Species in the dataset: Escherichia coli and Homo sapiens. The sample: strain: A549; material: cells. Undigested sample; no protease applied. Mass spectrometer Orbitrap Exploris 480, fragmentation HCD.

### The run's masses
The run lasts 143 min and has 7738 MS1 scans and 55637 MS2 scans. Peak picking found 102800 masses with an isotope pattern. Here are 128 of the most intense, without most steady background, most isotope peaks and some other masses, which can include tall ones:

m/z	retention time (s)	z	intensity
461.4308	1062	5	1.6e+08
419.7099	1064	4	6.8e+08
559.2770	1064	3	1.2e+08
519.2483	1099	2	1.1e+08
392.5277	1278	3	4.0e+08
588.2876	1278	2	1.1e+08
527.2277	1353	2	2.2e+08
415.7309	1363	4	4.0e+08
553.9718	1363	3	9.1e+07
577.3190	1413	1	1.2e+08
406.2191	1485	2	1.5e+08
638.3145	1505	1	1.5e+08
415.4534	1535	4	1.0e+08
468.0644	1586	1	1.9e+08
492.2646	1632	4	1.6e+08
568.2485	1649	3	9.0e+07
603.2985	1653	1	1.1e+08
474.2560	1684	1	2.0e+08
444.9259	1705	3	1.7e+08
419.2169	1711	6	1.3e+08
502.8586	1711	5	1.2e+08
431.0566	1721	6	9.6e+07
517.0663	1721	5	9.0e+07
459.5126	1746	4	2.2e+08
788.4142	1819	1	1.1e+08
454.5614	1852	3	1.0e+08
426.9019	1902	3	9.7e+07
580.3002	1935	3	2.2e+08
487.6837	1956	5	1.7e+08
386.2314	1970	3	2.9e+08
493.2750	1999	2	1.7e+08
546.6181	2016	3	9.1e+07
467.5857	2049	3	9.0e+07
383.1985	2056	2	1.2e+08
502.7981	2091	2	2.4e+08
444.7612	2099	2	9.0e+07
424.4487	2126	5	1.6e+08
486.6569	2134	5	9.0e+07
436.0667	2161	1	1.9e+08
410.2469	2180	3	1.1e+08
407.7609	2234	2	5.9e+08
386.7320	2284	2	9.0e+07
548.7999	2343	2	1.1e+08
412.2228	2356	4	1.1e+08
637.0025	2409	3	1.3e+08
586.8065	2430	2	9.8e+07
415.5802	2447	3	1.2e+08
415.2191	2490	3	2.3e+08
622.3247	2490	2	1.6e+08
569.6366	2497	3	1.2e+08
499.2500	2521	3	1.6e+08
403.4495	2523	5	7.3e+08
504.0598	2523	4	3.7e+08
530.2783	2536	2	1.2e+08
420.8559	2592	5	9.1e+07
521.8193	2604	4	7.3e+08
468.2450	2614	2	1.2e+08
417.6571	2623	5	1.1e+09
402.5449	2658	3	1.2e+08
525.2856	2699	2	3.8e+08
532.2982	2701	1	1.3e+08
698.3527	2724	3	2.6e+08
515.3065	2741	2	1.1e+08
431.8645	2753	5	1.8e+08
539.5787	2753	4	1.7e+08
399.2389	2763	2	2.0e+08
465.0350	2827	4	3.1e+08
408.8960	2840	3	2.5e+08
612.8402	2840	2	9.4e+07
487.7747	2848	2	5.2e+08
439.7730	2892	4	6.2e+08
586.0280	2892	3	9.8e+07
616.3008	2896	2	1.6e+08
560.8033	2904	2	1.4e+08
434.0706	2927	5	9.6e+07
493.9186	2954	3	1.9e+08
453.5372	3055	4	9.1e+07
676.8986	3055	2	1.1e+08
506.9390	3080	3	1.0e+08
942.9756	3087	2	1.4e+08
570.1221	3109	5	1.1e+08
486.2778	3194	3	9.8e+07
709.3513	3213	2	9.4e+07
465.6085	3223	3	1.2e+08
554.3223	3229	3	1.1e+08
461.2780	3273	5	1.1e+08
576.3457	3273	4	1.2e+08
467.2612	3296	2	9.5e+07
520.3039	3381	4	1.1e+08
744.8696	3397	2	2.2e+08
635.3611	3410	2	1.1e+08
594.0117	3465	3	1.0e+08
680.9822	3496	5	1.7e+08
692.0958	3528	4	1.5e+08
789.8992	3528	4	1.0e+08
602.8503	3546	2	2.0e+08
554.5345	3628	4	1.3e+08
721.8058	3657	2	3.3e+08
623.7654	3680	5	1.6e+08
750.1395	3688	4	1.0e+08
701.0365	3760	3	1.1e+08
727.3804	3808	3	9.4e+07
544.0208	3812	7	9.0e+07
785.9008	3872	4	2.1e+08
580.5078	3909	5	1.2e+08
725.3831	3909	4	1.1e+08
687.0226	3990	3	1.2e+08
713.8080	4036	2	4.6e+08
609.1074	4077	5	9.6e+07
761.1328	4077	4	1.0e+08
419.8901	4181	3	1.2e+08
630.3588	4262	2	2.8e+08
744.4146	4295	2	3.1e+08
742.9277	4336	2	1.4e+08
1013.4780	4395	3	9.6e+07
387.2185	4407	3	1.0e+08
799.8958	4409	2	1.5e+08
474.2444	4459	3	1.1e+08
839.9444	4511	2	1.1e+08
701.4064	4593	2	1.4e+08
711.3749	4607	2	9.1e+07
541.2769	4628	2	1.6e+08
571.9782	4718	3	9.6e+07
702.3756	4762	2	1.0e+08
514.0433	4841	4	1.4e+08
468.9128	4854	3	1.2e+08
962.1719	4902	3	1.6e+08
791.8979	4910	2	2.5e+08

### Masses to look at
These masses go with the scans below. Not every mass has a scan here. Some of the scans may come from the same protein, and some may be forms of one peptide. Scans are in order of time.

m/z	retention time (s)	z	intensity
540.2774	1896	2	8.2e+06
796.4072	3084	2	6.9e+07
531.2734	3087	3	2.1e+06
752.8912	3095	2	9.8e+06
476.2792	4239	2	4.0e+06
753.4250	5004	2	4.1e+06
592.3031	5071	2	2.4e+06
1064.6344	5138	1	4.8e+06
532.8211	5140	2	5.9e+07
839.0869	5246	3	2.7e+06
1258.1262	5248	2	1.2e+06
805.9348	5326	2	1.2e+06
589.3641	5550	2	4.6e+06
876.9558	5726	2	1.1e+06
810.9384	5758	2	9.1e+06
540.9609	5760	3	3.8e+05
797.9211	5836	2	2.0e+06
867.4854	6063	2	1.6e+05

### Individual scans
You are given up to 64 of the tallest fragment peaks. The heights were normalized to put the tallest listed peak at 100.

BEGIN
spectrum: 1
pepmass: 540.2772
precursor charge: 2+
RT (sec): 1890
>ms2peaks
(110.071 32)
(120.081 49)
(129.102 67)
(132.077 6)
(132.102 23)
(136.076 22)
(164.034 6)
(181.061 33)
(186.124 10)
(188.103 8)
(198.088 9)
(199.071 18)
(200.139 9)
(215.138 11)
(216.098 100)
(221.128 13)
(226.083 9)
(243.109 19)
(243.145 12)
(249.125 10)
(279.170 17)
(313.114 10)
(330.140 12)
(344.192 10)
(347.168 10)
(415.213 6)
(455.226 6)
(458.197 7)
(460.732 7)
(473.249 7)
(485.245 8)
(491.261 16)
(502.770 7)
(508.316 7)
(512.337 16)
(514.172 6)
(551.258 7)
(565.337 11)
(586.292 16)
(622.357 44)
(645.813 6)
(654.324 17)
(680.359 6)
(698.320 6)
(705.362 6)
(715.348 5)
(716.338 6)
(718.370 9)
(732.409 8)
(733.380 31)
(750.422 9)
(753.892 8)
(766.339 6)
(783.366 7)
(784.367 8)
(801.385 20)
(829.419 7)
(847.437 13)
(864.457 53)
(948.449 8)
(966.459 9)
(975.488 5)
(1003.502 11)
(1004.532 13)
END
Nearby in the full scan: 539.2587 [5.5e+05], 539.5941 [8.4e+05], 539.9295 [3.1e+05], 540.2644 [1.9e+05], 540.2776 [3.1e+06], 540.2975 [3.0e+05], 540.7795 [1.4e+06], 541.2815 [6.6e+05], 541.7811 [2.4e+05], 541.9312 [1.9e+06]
Peptide: SQNQGGKTFI
Estimated confidence: 99%
Protein: Glutathione S-transferase P (GSTP1, P09211)
What each peak is: 132.102 is y1+ +I, 279.170 is y2+ +F, 508.316 is y4+ +KT, 565.337 is y5+ +G, 622.357 is y6+ +G, 750.422 is y7+ +Q, 864.457 is y8+ +N, 216.098 is b2+ +SQ, 330.140 is b3+ +N, 458.197 is b4+ +Q, 801.385 is b8+, 948.449 is b9+ +F, 732.409 is y7-H2O+, 733.380 is y7-NH3+, 847.437 is y8-NH3+, 975.488 is y9-NH3+, 198.088 is b2-H2O+, 199.071 is b2-NH3+, 313.114 is b3-NH3+, 783.366 is b8-H2O+, 784.367 is b8-NH3+, 188.103 is a2+, 186.124 is internal GK, 221.128 is internal TF-CO, 243.109 is internal QN, 243.145 is internal GGK, 249.125 is internal TF, 344.192 is internal GGKT, 120.081 is F immonium

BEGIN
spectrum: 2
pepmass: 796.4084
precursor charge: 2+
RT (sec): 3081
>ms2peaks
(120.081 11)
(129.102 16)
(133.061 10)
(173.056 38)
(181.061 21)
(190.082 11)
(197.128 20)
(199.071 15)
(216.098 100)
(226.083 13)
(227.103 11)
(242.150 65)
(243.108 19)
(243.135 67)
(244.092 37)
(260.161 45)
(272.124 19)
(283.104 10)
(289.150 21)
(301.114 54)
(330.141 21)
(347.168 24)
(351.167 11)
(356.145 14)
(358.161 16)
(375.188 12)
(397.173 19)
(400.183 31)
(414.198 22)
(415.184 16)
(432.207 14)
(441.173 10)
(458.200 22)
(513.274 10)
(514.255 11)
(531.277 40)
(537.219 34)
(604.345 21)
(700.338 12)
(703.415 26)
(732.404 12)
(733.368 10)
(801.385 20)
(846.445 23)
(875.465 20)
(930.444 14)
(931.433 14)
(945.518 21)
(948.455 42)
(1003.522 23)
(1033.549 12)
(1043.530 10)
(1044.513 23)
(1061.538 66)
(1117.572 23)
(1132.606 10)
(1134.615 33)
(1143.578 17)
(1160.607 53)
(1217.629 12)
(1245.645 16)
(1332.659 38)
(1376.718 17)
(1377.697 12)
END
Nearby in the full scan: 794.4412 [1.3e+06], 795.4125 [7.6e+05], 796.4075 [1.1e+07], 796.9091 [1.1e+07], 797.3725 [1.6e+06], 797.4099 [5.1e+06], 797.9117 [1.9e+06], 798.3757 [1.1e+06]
Compared with scan 1, this peptide measures about 512.26 Da heavier. Shared peaks include that scan's b2+, b3+, b4+, b8+ and b9+. Moved by the same mass: that scan's y6+ to 1134.615 (y11+ here), y8+ to 1376.718 (y13+ here).
Peptide: SQNQGGKTFIVGDQI
Estimated confidence: 99%
Protein: Glutathione S-transferase P (GSTP1, P09211)
What each peak is: 260.161 is y2+ +QI, 375.188 is y3+ +D, 432.207 is y4+ +G, 531.277 is y5+ +V, 1134.615 is y11+, 1376.718 is y13+ +NQ, 216.098 is b2+ +SQ, 330.141 is b3+ +N, 458.200 is b4+ +Q, 700.338 is b7+ +GGK, 801.385 is b8+ +T, 948.455 is b9+ +F, 1061.538 is b10+ +I, 1160.607 is b11+ +V, 1217.629 is b12+ +G, 1332.659 is b13+ +D, 242.150 is y2-H2O+, 243.135 is y2-NH3+, 358.161 is y3-NH3+, 414.198 is y4-H2O+, 415.184 is y4-NH3+, 514.255 is y5-NH3+, 1245.645 is y12-NH3+, 199.071 is b2-NH3+, 441.173 is b4-NH3+, 930.444 is b9-H2O+, 931.433 is b9-NH3+, 1043.530 is b10-H2O+, 1044.513 is b10-NH3+, 1143.578 is b11-NH3+, 1033.549 is a10+, 1132.606 is a11+, 173.056 is internal GD, 243.108 is internal QN, 244.092 is internal DQ, 272.124 is internal VGD, 301.114 is internal GDQ, 400.183 is internal VGDQ, 120.081 is F immonium

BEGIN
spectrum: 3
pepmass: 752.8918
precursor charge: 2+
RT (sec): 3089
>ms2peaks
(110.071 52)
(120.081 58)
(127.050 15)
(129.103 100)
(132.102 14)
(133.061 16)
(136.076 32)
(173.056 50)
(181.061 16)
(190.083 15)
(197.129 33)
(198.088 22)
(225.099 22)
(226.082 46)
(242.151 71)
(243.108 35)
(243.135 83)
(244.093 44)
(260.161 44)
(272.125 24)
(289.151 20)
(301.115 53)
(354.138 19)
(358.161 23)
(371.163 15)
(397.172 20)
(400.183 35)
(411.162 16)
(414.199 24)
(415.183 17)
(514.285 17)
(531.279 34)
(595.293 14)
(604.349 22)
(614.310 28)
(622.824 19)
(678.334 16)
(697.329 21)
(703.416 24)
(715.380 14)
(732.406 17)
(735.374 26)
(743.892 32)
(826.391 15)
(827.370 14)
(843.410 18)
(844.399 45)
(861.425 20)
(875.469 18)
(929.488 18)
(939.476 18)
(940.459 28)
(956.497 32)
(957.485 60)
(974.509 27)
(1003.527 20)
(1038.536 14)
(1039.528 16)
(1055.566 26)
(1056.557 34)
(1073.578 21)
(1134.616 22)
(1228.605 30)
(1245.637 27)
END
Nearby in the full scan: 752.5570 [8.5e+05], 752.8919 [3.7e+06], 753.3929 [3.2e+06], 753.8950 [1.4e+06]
Relative to scan 2, this peptide measures about 87.03 Da lighter. Shared peaks include scan 2's y2+, y5+ and y11+. Moved by the same mass: scan 2's b3+ to 243.108 (b2+ here), b9+ to 861.425 (b8+ here), b10+ to 974.509 (b9+ here), b11+ to 1073.578 (b10+ here), b13+ to 1245.637 (b12+ here).
Peptide: QNQGGKTFIVGDQI
Estimated confidence: 99%
Protein: Glutathione S-transferase P (GSTP1, P09211)
What each peak is: 132.102 is y1+ +I, 260.161 is y2+ +Q, 531.279 is y5+ +VGD, 1134.616 is y11+, 243.108 is b2+ +QN, 861.425 is b8+, 974.509 is b9+ +I, 1073.578 is b10+ +V, 1245.637 is b12+ +GD, 242.151 is y2-H2O+, 243.135 is y2-NH3+, 358.161 is y3-NH3+, 414.199 is y4-H2O+, 415.183 is y4-NH3+, 225.099 is b2-H2O+, 226.082 is b2-NH3+, 354.138 is b3-NH3+, 411.162 is b4-NH3+, 595.293 is b6-H2O+, 697.329 is b7-NH3+, 843.410 is b8-H2O+, 844.399 is b8-NH3+, 956.497 is b9-H2O+, 957.485 is b9-NH3+, 1055.566 is b10-H2O+, 1056.557 is b10-NH3+, 1228.605 is b12-NH3+, 614.310 is b12-H2O++, 743.892 is p-H2O++, 173.056 is internal GD, 244.093 is internal DQ, 272.125 is internal VGD, 301.115 is internal GDQ, 400.183 is internal VGDQ, 120.081 is F immonium

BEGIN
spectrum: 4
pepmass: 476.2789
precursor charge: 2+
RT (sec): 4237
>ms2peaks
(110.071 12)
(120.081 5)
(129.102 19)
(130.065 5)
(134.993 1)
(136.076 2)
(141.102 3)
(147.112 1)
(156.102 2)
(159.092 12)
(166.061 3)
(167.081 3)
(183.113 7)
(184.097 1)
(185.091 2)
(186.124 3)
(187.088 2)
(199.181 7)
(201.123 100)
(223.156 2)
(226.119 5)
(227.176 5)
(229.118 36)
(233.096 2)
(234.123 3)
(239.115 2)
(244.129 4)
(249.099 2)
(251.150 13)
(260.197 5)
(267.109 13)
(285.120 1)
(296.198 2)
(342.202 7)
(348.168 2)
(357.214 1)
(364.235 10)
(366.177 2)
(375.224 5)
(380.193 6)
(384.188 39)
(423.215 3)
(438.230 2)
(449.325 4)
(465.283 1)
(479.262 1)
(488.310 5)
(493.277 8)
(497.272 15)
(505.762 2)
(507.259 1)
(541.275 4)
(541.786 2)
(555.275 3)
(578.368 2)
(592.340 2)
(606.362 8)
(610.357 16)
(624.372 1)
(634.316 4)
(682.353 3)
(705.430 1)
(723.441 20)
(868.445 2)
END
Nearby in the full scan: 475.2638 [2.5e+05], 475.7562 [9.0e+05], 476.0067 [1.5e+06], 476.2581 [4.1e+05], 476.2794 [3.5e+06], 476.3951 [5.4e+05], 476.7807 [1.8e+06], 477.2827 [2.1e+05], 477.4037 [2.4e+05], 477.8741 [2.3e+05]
Peptide: DLLLIHEV
Estimated confidence: 99%
Protein: Glutathione S-transferase P (GSTP1, P09211)
What each peak is: 384.188 is y3+ +HEV, 497.272 is y4+ +I, 610.357 is y5+ +L, 723.441 is y6+ +L, 229.118 is b2+ +DL, 342.202 is b3+ +L, 705.430 is b6+ +LIH, 366.177 is y3-H2O+, 479.262 is y4-H2O+, 592.340 is y5-H2O+, 201.123 is a2+, 199.181 is internal LL-CO, 223.156 is internal IH-CO, 227.176 is internal LL, 239.115 is internal HE-CO, 249.099 is internal HE-H2O, 251.150 is internal IH, 267.109 is internal HE, 364.235 is internal LIH, 380.193 is internal IHE, 493.277 is internal LIHE, 110.071 is H immonium

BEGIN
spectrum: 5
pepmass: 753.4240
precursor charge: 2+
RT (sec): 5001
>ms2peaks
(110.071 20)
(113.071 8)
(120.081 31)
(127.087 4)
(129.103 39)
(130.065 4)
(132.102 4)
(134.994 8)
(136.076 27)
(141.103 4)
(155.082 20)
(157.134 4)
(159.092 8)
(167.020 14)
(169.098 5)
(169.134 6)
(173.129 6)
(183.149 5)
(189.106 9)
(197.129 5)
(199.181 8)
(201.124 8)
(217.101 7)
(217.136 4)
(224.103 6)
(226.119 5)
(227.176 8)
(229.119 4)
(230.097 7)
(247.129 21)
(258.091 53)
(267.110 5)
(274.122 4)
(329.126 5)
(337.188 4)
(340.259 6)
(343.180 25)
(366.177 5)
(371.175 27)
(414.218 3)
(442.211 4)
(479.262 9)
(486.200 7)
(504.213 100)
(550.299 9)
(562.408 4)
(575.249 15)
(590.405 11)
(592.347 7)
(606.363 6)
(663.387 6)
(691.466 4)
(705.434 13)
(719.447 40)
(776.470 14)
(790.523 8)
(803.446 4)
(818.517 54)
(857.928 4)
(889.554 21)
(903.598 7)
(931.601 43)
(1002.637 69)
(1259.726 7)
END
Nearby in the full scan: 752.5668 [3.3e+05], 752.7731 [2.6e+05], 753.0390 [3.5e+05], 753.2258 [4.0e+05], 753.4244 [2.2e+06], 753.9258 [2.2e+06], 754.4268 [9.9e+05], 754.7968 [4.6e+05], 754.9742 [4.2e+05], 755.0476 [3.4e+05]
Peptide: LLLIHEVLAPGCLD
Estimated confidence: 99%
Protein: Glutathione S-transferase P (GSTP1, P09211)
What each peak is: 247.129 is y2+ +LD, 504.213 is y5+ +PGC, 575.249 is y6+ +A, 227.176 is b2+ +LL, 340.259 is b3+ +L, 590.405 is b5+ +IH, 719.447 is b6+ +E, 818.517 is b7+ +V, 931.601 is b8+ +L, 1002.637 is b9+ +A, 1259.726 is b12+ +PGC, 229.119 is y2-H2O+, 486.200 is y5-H2O+, 199.181 is a2+, 562.408 is a5+, 790.523 is a7+, 127.087 is internal PG-CO, 141.103 is internal AP-CO, 155.082 is internal PG, 169.098 is internal AP, 189.106 is internal CL-CO, 217.101 is internal CL, 226.119 is internal APG, 258.091 is internal PGC, 267.110 is internal HE, 274.122 is internal GCL, 329.126 is internal APGC, 366.177 is internal HEV, 371.175 is internal PGCL, 479.262 is internal IHEV, 110.071 is H immonium

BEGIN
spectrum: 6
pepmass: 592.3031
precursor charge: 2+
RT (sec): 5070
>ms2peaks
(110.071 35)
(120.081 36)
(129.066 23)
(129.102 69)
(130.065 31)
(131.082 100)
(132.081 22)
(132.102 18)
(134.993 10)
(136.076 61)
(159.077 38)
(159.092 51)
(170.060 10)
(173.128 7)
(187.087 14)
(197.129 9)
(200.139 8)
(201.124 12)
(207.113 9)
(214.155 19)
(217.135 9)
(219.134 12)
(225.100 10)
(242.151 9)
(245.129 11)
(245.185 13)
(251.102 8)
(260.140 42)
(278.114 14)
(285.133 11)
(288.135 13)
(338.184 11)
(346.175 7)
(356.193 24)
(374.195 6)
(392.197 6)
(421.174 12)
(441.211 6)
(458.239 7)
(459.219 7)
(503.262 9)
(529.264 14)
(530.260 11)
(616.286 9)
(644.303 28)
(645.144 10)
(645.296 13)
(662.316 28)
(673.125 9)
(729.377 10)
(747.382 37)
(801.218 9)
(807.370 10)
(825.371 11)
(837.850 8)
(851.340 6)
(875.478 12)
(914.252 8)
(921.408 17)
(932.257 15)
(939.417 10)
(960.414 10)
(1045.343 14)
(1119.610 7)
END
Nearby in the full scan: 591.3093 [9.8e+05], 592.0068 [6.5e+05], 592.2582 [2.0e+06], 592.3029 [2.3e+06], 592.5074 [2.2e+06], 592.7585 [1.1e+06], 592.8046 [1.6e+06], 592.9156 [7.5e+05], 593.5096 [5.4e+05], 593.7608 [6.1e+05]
Peptide: QISFADYNLL
Estimated confidence: 99%
Protein: Glutathione S-transferase P (GSTP1, P09211)
What each peak is: 132.102 is y1+ +L, 245.185 is y2+ +L, 242.151 is b2+ +QI, 662.316 is b6+, 825.371 is b7+ +Y, 939.417 is b8+ +N, 458.239 is b4-H2O+, 459.219 is b4-NH3+, 530.260 is b5-NH3+, 644.303 is b6-H2O+, 645.296 is b6-NH3+, 807.370 is b7-H2O+, 921.408 is b8-H2O+, 214.155 is a2+, 421.174 is internal SFAD, 120.081 is F immonium, 136.076 is Y immonium

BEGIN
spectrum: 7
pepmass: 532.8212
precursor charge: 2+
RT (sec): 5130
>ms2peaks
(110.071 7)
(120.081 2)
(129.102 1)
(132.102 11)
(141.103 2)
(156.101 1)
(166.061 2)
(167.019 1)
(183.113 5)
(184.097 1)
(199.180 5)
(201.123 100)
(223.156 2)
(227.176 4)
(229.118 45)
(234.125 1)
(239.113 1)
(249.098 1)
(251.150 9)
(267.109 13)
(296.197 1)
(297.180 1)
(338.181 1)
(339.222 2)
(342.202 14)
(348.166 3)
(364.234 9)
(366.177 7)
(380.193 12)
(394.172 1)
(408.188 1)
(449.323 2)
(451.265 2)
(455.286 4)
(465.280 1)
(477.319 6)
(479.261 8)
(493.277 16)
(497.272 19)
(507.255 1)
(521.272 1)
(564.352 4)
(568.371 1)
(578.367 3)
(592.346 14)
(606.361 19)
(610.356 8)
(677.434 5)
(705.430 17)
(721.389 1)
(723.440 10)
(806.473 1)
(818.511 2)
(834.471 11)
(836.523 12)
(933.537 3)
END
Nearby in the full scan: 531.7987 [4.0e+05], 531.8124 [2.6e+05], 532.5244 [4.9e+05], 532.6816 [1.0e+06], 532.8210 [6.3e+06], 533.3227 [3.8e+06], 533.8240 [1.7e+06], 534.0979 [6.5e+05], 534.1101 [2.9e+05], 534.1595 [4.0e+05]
Against scan 4, this peptide measures about 113.08 Da heavier. The peaks in common include that scan's b2+, b3+ and b6+. Shifted by that mass: that scan's y3+ to 497.272 (y4+ here), y4+ to 610.356 (y5+ here), y5+ to 723.440 (y6+ here), y6+ to 836.523 (y7+ here).
Peptide: DLLLIHEVL
Estimated confidence: 99%
Protein: Glutathione S-transferase P (GSTP1, P09211)
What each peak is: 132.102 is y1+ +L, 497.272 is y4+ +HEV, 610.356 is y5+ +I, 723.440 is y6+ +L, 836.523 is y7+ +L, 229.118 is b2+ +DL, 342.202 is b3+ +L, 455.286 is b4+ +L, 568.371 is b5+ +I, 705.430 is b6+ +H, 834.471 is b7+ +E, 933.537 is b8+ +V, 479.261 is y4-H2O+, 592.346 is y5-H2O+, 818.511 is y7-H2O+, 201.123 is a2+, 677.434 is a6+, 806.473 is a7+, 199.180 is internal LL-CO, 223.156 is internal IH-CO, 227.176 is internal LL, 239.113 is internal HE-CO, 249.098 is internal HE-H2O, 251.150 is internal IH, 267.109 is internal HE, 348.166 is internal HEV-H2O, 364.234 is internal LIH, 366.177 is internal HEV, 380.193 is internal IHE, 477.319 is internal LLIH, 493.277 is internal LIHE, 110.071 is H immonium

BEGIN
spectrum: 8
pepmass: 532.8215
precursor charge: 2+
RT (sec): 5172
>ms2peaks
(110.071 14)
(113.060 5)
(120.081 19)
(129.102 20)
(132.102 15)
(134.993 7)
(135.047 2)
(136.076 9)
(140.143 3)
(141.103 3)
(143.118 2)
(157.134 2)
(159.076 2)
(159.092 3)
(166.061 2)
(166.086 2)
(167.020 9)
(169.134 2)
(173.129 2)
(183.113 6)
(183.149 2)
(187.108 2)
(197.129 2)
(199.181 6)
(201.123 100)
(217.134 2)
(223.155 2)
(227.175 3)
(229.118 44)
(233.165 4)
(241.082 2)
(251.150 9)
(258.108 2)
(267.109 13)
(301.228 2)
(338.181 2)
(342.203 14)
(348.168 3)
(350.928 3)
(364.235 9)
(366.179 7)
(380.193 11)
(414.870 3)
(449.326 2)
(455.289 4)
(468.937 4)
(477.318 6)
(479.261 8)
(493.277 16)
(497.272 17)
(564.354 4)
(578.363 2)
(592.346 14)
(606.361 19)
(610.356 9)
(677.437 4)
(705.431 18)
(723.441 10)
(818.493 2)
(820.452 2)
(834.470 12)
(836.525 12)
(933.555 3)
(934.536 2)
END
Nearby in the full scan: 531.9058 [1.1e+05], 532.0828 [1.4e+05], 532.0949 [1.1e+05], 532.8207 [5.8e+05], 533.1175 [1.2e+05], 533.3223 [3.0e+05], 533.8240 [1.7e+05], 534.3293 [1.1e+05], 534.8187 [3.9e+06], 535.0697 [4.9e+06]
Same precursor as scan 7. Recurring here: that scan's b4+, b6+, b7+, y1+, y4+, y5+, y6+ and y7+.
Peptide: DLLLIHEVL
Estimated confidence: 99%
Protein: Glutathione S-transferase P (GSTP1, P09211)
What each peak is: 132.102 is y1+ +L, 497.272 is y4+ +HEV, 610.356 is y5+ +I, 723.441 is y6+ +L, 836.525 is y7+ +L, 229.118 is b2+ +DL, 342.203 is b3+ +L, 455.289 is b4+ +L, 705.431 is b6+ +IH, 834.470 is b7+ +E, 479.261 is y4-H2O+, 592.346 is y5-H2O+, 201.123 is a2+, 677.437 is a6+, 199.181 is internal LL-CO, 223.155 is internal IH-CO, 227.175 is internal LL, 251.150 is internal IH, 267.109 is internal HE, 348.168 is internal HEV-H2O, 364.235 is internal LIH, 366.179 is internal HEV, 380.193 is internal IHE, 477.318 is internal LLIH, 493.277 is internal LIHE, 110.071 is H immonium

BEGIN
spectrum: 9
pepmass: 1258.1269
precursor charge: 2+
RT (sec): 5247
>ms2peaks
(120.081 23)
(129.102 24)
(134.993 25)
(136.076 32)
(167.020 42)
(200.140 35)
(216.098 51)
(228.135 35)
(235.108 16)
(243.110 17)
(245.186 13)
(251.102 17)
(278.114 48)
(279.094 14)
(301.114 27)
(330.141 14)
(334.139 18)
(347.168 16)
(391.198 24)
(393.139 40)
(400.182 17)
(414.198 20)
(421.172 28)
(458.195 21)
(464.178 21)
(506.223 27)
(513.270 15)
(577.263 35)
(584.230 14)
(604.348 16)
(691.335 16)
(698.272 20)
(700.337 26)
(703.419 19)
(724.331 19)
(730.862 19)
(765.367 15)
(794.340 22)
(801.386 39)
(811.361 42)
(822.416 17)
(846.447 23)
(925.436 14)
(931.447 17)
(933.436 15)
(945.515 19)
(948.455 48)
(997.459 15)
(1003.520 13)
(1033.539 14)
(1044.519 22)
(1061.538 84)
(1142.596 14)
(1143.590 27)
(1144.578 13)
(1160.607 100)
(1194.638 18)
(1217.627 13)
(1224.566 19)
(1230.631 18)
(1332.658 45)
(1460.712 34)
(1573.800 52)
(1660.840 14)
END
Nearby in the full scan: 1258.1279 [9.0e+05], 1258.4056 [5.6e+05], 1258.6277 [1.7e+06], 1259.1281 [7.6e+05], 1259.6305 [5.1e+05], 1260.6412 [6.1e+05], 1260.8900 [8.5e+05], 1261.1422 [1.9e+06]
Compared with scan 2, this peptide measures about 923.44 Da heavier. Recurring here: scan 2's b4+, b7+, b8+, b9+, b10+, b11+, b12+ and b13+.
Peptide: SQNQGGKTFIVGDQISFADYNLL
Estimated confidence: 99%
Protein: Glutathione S-transferase P (GSTP1, P09211)
What each peak is: 245.186 is y2+ +LL, 216.098 is b2+ +SQ, 330.141 is b3+ +N, 458.195 is b4+ +Q, 700.337 is b7+ +GGK, 801.386 is b8+ +T, 948.455 is b9+ +F, 1061.538 is b10+ +I, 1160.607 is b11+ +V, 1217.627 is b12+ +G, 1332.658 is b13+ +D, 1460.712 is b14+ +Q, 730.862 is b14++, 1573.800 is b15+ +I, 1660.840 is b16+ +S, 691.335 is y6-NH3+, 925.436 is y8-NH3+, 1044.519 is b10-NH3+, 1142.596 is b11-H2O+, 1143.590 is b11-NH3+, 1033.539 is a10+, 200.140 is internal NL-CO, 228.135 is internal NL, 235.108 is internal SF, 243.110 is internal QN, 278.114 is internal YN, 301.114 is internal GDQ, 334.139 is internal FAD, 391.198 is internal YNL, 393.139 is internal DYN, 400.182 is internal VGDQ, 414.198 is internal GDQI, 421.172 is internal SFAD, 464.178 is internal ADYN, 506.223 is internal DYNL, 120.081 is F immonium, 136.076 is Y immonium

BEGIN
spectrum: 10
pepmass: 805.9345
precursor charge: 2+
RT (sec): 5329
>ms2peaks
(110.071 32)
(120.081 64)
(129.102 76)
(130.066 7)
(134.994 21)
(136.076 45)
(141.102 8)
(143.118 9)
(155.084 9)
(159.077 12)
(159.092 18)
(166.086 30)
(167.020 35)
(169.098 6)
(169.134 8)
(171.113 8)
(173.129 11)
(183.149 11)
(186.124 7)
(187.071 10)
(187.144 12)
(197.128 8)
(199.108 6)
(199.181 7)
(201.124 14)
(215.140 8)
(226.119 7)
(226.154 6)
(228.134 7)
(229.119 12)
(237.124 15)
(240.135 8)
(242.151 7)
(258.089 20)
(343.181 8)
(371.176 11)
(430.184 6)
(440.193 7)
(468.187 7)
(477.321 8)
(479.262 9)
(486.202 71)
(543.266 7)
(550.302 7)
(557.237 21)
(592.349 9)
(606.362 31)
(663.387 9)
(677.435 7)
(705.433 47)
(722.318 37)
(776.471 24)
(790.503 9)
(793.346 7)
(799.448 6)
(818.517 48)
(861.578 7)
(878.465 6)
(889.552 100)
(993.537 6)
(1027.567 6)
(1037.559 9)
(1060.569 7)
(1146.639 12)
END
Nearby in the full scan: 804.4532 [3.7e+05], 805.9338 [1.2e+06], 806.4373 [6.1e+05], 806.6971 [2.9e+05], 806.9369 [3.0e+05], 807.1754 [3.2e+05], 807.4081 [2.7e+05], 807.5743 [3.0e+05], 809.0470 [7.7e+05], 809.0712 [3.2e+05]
Peptide: LLIHEVLAPGCLDAF
Estimated confidence: 99%
Protein: Glutathione S-transferase P (GSTP1, P09211)
What each peak is: 166.086 is y1+ +F, 237.124 is y2+ +A, 722.318 is y7+, 793.346 is y8+ +A, 477.321 is b4+, 606.362 is b5+ +E, 705.433 is b6+ +V, 818.517 is b7+ +L, 889.552 is b8+ +A, 1146.639 is b11+ +PGC, 199.181 is a2+, 677.435 is a6+, 226.119 is internal APG, 258.089 is internal PGC, 371.176 is internal PGCL, 479.262 is internal IHEV, 486.202 is internal PGCLD, 557.237 is internal PGCLDA, 110.071 is H immonium, 120.081 is F immonium

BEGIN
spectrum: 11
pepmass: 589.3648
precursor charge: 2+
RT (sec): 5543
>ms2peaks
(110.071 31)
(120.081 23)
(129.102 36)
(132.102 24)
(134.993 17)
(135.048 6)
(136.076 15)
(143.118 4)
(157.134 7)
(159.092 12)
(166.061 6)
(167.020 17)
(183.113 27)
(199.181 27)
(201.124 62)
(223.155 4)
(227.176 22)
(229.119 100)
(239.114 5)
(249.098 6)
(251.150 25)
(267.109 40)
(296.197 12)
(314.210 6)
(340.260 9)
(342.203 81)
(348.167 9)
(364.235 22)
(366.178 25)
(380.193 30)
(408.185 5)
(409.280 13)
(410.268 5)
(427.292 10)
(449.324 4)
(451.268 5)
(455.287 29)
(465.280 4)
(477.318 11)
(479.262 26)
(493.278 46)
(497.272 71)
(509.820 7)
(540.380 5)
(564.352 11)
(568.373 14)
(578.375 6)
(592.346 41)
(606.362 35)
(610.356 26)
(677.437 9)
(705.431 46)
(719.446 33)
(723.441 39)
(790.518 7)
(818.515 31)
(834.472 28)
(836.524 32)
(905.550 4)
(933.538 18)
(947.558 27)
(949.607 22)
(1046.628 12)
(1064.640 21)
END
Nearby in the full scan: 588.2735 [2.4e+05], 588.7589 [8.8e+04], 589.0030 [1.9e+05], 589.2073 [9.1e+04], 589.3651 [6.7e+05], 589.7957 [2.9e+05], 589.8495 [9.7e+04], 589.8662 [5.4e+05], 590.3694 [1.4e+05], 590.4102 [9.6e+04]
Relative to scan 8, the neutral mass is about 113.09 Da heavier. The peaks in common include that scan's y1+, y4+, y5+, y6+ and y7+. Moved by the same mass: scan 8's b2+ to 342.203 (b3+ here), b3+ to 455.287 (b4+ here), b4+ to 568.373 (b5+ here), b6+ to 818.515 (b7+ here), b7+ to 947.558 (b8+ here).
Peptide: LDLLLIHEVL
Estimated confidence: 99%
Protein: Glutathione S-transferase P (GSTP1, P09211)
What each peak is: 132.102 is y1+ +L, 497.272 is y4+ +HEV, 610.356 is y5+ +I, 723.441 is y6+ +L, 836.524 is y7+ +L, 949.607 is y8+ +L, 1064.640 is y9+ +D, 229.119 is b2+ +LD, 342.203 is b3+ +L, 455.287 is b4+ +L, 568.373 is b5+ +L, 818.515 is b7+ +IH, 947.558 is b8+ +E, 1046.628 is b9+ +V, 479.262 is y4-H2O+, 592.346 is y5-H2O+, 705.431 is y6-H2O+, 465.280 is b8-H2O++, 201.124 is a2+, 314.210 is a3+, 427.292 is a4+, 540.380 is a5+, 790.518 is a7+, 199.181 is internal LL-CO, 223.155 is internal IH-CO, 227.176 is internal LL, 239.114 is internal HE-CO, 249.098 is internal HE-H2O, 251.150 is internal IH, 267.109 is internal HE, 340.260 is internal LLL, 348.167 is internal HEV-H2O, 364.235 is internal LIH, 366.178 is internal HEV, 380.193 is internal IHE, 477.318 is internal LLIH, 493.278 is internal LIHE, 110.071 is H immonium

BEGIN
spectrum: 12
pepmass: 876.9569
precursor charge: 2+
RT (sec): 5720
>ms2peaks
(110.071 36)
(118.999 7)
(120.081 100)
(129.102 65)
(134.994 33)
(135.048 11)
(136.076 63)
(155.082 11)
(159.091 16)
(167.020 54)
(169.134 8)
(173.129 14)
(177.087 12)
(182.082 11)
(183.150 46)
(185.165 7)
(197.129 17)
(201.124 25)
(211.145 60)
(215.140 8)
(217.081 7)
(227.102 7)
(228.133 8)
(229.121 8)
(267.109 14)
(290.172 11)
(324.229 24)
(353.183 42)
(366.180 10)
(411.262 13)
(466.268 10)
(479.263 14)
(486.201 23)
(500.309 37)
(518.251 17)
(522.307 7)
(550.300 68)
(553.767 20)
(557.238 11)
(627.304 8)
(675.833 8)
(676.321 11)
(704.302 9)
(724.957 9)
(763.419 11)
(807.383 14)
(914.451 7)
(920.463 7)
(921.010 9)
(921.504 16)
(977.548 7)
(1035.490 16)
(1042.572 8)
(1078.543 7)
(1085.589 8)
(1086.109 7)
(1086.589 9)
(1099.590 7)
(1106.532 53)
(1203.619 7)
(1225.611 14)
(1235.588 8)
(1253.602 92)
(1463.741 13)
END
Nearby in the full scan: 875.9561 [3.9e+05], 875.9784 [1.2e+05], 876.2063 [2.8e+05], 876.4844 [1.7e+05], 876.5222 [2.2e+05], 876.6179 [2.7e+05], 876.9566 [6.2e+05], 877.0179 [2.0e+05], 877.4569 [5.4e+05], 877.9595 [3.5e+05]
Peptide: HEVLAPGCLDAFPLLSA
Estimated confidence: 99%
Protein: Glutathione S-transferase P (GSTP1, P09211)
What each peak is: 177.087 is y2+ +SA, 290.172 is y3+ +L, 500.309 is y5+ +PL, 1203.619 is y12+, 267.109 is b2+ +HE, 366.180 is b3+ +V, 479.263 is b4+ +L, 550.300 is b5+ +A, 807.383 is b8+ +PGC, 920.463 is b9+ +L, 1035.490 is b10+ +D, 518.251 is b10++, 1106.532 is b11+ +A, 553.767 is b11++, 1253.602 is b12+ +F, 627.304 is b12++, 675.833 is b13++ +P, 1463.741 is b14+ +L, 1235.588 is b12-H2O+, 522.307 is a5+, 1078.543 is a11+, 1225.611 is a12+, 155.082 is internal PG, 173.129 is internal LS-CO, 183.150 is internal PL-CO, 201.124 is internal LS, 211.145 is internal PL, 229.121 is internal EV, 324.229 is internal PLL, 411.262 is internal PLLS, 486.201 is internal PGCLD, 557.238 is internal PGCLDA, 110.071 is H immonium, 120.081 is F immonium

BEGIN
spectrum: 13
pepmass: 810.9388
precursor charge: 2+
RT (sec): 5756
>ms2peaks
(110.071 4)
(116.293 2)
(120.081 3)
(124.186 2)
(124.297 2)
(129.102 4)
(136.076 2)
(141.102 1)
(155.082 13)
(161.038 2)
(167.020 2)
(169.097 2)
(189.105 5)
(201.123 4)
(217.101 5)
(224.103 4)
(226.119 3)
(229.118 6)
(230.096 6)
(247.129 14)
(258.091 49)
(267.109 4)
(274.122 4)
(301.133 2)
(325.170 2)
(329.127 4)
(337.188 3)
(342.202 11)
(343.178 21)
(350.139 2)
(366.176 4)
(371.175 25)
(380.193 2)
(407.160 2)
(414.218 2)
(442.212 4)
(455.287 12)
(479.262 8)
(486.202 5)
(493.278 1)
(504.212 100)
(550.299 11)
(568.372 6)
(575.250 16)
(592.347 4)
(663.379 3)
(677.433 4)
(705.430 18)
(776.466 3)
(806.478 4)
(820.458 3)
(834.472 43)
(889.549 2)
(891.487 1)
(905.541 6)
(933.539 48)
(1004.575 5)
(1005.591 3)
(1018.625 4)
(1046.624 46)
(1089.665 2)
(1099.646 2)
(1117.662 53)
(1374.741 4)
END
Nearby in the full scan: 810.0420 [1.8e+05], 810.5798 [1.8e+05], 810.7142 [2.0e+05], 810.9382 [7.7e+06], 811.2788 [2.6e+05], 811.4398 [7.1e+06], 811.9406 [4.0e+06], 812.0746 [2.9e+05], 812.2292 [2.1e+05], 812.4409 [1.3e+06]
Against scan 5, the neutral mass is about 115.03 Da heavier. The peaks in common include scan 5's y2+, y5+ and y6+. Moved by the same mass: scan 5's b2+ to 342.202 (b3+ here), b3+ to 455.287 (b4+ here), b5+ to 705.430 (b6+ here), b6+ to 834.472 (b7+ here), b7+ to 933.539 (b8+ here).
Peptide: DLLLIHEVLAPGCLD
Estimated confidence: 99%
Protein: Glutathione S-transferase P (GSTP1, P09211)
What each peak is: 247.129 is y2+ +LD, 350.139 is y3+ +C, 407.160 is y4+ +G, 504.212 is y5+ +P, 575.250 is y6+ +A, 229.118 is b2+ +DL, 342.202 is b3+ +L, 455.287 is b4+ +L, 568.372 is b5+ +I, 705.430 is b6+ +H, 834.472 is b7+ +E, 933.539 is b8+ +V, 1046.624 is b9+ +L, 1117.662 is b10+ +A, 1374.741 is b13+ +PGC, 486.202 is y5-H2O+, 1099.646 is b10-H2O+, 201.123 is a2+, 677.433 is a6+, 806.478 is a7+, 905.541 is a8+, 1018.625 is a9+, 1089.665 is a10+, 141.102 is internal AP-CO, 155.082 is internal PG, 161.038 is internal GC, 169.097 is internal AP, 189.105 is internal CL-CO, 217.101 is internal CL, 226.119 is internal APG, 258.091 is internal PGC, 267.109 is internal HE, 274.122 is internal GCL, 329.127 is internal APGC, 366.176 is internal HEV, 371.175 is internal PGCL, 380.193 is internal IHE, 479.262 is internal IHEV, 493.278 is internal LIHE, 110.071 is H immonium

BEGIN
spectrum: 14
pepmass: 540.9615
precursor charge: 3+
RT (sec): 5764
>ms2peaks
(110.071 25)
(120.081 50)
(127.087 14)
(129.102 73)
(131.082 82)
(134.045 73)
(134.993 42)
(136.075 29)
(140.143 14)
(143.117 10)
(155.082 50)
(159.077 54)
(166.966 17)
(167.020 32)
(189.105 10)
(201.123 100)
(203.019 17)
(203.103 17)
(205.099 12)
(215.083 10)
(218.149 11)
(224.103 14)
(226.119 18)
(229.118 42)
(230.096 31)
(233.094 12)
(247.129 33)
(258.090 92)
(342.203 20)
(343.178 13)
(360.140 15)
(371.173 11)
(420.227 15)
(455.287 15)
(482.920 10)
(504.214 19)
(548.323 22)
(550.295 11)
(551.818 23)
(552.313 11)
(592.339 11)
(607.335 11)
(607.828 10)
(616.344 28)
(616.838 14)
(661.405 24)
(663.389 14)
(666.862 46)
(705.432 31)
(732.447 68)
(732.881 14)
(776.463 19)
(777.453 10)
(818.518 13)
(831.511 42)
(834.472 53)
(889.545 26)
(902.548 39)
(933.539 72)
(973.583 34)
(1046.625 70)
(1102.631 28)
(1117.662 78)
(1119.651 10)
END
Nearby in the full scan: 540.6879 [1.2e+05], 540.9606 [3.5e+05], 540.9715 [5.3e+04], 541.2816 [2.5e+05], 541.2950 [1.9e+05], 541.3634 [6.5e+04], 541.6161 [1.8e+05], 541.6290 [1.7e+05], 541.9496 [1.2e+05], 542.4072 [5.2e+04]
The same neutral mass as scan 13, in a different charge state and at about the same time. Shared peaks include that scan's b4+, b6+, b7+, b8+, b9+, b10+, y2+ and y5+.
Peptide: DLLLIHEVLAPGCLD
Estimated confidence: 99%
Protein: Glutathione S-transferase P (GSTP1, P09211)
What each peak is: 134.045 is y1+ +D, 247.129 is y2+ +L, 504.214 is y5+ +PGC, 229.118 is b2+ +DL, 342.203 is b3+ +L, 455.287 is b4+ +L, 705.432 is b6+ +IH, 834.472 is b7+ +E, 933.539 is b8+ +V, 1046.625 is b9+ +L, 1117.662 is b10+ +A, 201.123 is a2+, 226.119 is internal APG, 258.090 is internal PGC, 371.173 is internal PGCL, 110.071 is H immonium

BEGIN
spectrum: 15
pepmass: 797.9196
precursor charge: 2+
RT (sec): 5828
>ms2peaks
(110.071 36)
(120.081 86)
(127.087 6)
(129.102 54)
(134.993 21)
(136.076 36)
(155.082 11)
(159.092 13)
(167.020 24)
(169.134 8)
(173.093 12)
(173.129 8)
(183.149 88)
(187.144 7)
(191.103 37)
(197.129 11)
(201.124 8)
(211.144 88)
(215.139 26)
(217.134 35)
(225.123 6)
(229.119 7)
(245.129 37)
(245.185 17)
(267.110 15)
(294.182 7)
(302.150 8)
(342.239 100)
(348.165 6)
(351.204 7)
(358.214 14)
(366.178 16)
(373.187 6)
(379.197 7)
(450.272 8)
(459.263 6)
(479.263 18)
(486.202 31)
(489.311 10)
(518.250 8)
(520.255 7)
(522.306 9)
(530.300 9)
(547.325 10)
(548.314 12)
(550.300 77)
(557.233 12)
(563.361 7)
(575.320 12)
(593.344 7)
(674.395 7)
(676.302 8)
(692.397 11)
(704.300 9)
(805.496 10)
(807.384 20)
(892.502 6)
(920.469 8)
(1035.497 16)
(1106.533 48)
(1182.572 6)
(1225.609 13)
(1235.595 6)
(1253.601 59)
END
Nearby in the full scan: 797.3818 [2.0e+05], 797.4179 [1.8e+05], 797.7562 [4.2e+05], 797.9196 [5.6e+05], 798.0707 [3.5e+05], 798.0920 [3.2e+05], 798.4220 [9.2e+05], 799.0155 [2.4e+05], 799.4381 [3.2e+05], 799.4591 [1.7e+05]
Compared with scan 12, this peptide measures about 158.07 Da lighter. The peaks in common include scan 12's b4+, b5+, b8+, b9+, b10+, b10++, b11+ and b12+. Moved by the same mass: that scan's y5+ to 342.239 (y3+ here).
Peptide: HEVLAPGCLDAFPLL
Estimated confidence: 99%
Protein: Glutathione S-transferase P (GSTP1, P09211)
What each peak is: 245.185 is y2+ +LL, 342.239 is y3+ +P, 489.311 is y4+ +F, 267.110 is b2+ +HE, 366.178 is b3+ +V, 479.263 is b4+ +L, 550.300 is b5+ +A, 807.384 is b8+ +PGC, 920.469 is b9+ +L, 1035.497 is b10+ +D, 518.250 is b10++, 1106.533 is b11+ +A, 1253.601 is b12+ +F, 348.165 is b3-H2O+, 1235.595 is b12-H2O+, 522.306 is a5+, 1225.609 is a12+, 127.087 is internal PG-CO, 155.082 is internal PG, 183.149 is internal PL-CO, 201.124 is internal EV-CO, 211.144 is internal PL, 217.134 is internal FP-CO, 229.119 is internal EV, 245.129 is internal FP, 358.214 is internal FPL, 486.202 is internal PGCLD, 110.071 is H immonium, 120.081 is F immonium

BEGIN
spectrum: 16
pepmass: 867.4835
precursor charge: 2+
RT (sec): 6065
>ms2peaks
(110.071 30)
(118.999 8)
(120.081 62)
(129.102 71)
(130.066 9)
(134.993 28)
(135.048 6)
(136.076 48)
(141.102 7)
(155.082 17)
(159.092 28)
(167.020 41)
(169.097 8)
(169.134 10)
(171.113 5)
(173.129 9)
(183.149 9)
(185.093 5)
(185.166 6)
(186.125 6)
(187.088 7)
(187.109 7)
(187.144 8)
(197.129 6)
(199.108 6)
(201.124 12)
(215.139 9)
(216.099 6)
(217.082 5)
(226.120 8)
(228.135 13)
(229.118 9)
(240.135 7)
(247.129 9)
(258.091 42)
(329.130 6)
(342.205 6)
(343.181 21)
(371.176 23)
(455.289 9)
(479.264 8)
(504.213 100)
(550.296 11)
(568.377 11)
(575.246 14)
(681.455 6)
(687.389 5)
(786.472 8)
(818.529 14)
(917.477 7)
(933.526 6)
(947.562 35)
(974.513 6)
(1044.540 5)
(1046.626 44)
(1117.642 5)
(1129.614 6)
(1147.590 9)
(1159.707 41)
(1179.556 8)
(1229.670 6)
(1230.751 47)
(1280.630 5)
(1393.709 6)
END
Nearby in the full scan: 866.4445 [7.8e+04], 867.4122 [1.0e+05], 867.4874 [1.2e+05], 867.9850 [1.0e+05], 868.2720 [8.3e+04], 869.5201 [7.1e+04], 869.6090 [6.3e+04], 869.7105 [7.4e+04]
Against scan 13, the neutral mass is about 113.09 Da heavier. Shared peaks include that scan's y2+, y5+ and y6+. Moved by the same mass: that scan's b2+ to 342.205 (b3+ here), b3+ to 455.289 (b4+ here), b4+ to 568.377 (b5+ here), b5+ to 681.455 (b6+ here), b6+ to 818.529 (b7+ here).
Peptide: LDLLLIHEVLAPGCLD
Estimated confidence: 90%
Protein: Glutathione S-transferase P (GSTP1, P09211)
What each peak is: 247.129 is y2+ +LD, 504.213 is y5+ +PGC, 575.246 is y6+ +A, 229.118 is b2+ +LD, 342.205 is b3+ +L, 455.289 is b4+ +L, 568.377 is b5+ +L, 681.455 is b6+ +I, 818.529 is b7+ +H, 947.562 is b8+ +E, 1046.626 is b9+ +V, 1159.707 is b10+ +L, 1230.751 is b11+ +A, 201.124 is a2+, 226.120 is internal APG, 258.091 is internal PGC, 329.130 is internal APGC, 371.176 is internal PGCL, 479.264 is internal IHEV, 110.071 is H immonium

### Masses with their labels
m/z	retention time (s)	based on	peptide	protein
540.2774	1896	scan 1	SQNQGGKTFI	GSTP1
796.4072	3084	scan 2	SQNQGGKTFIVGDQI	GSTP1
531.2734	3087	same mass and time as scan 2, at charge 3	SQNQGGKTFIVGDQI	GSTP1
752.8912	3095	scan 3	QNQGGKTFIVGDQI	GSTP1
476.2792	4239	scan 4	DLLLIHEV	GSTP1
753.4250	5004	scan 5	LLLIHEVLAPGCLD	GSTP1
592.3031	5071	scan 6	QISFADYNLL	GSTP1
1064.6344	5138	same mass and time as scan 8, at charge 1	DLLLIHEVL	GSTP1
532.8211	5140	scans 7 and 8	DLLLIHEVL	GSTP1
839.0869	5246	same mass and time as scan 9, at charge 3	SQNQGGKTFIVGDQISFADYNLL	GSTP1
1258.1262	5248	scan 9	SQNQGGKTFIVGDQISFADYNLL	GSTP1
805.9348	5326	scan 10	LLIHEVLAPGCLDAF	GSTP1
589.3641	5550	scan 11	LDLLLIHEVL	GSTP1
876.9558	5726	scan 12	HEVLAPGCLDAFPLLSA	GSTP1
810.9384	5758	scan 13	DLLLIHEVLAPGCLD	GSTP1
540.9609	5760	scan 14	DLLLIHEVLAPGCLD	GSTP1
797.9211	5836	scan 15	HEVLAPGCLDAFPLL	GSTP1
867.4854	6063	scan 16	LDLLLIHEVLAPGCLD	GSTP1

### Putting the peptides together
- Scans 1, 2, 3, 4, 5, 6, 7, 8, 9, 10, 11, 12, 13, 14, 15 and 16: 14 peptides of Glutathione S-transferase P (GSTP1, P09211). These scans cover residues 135-179 of its 210 residues.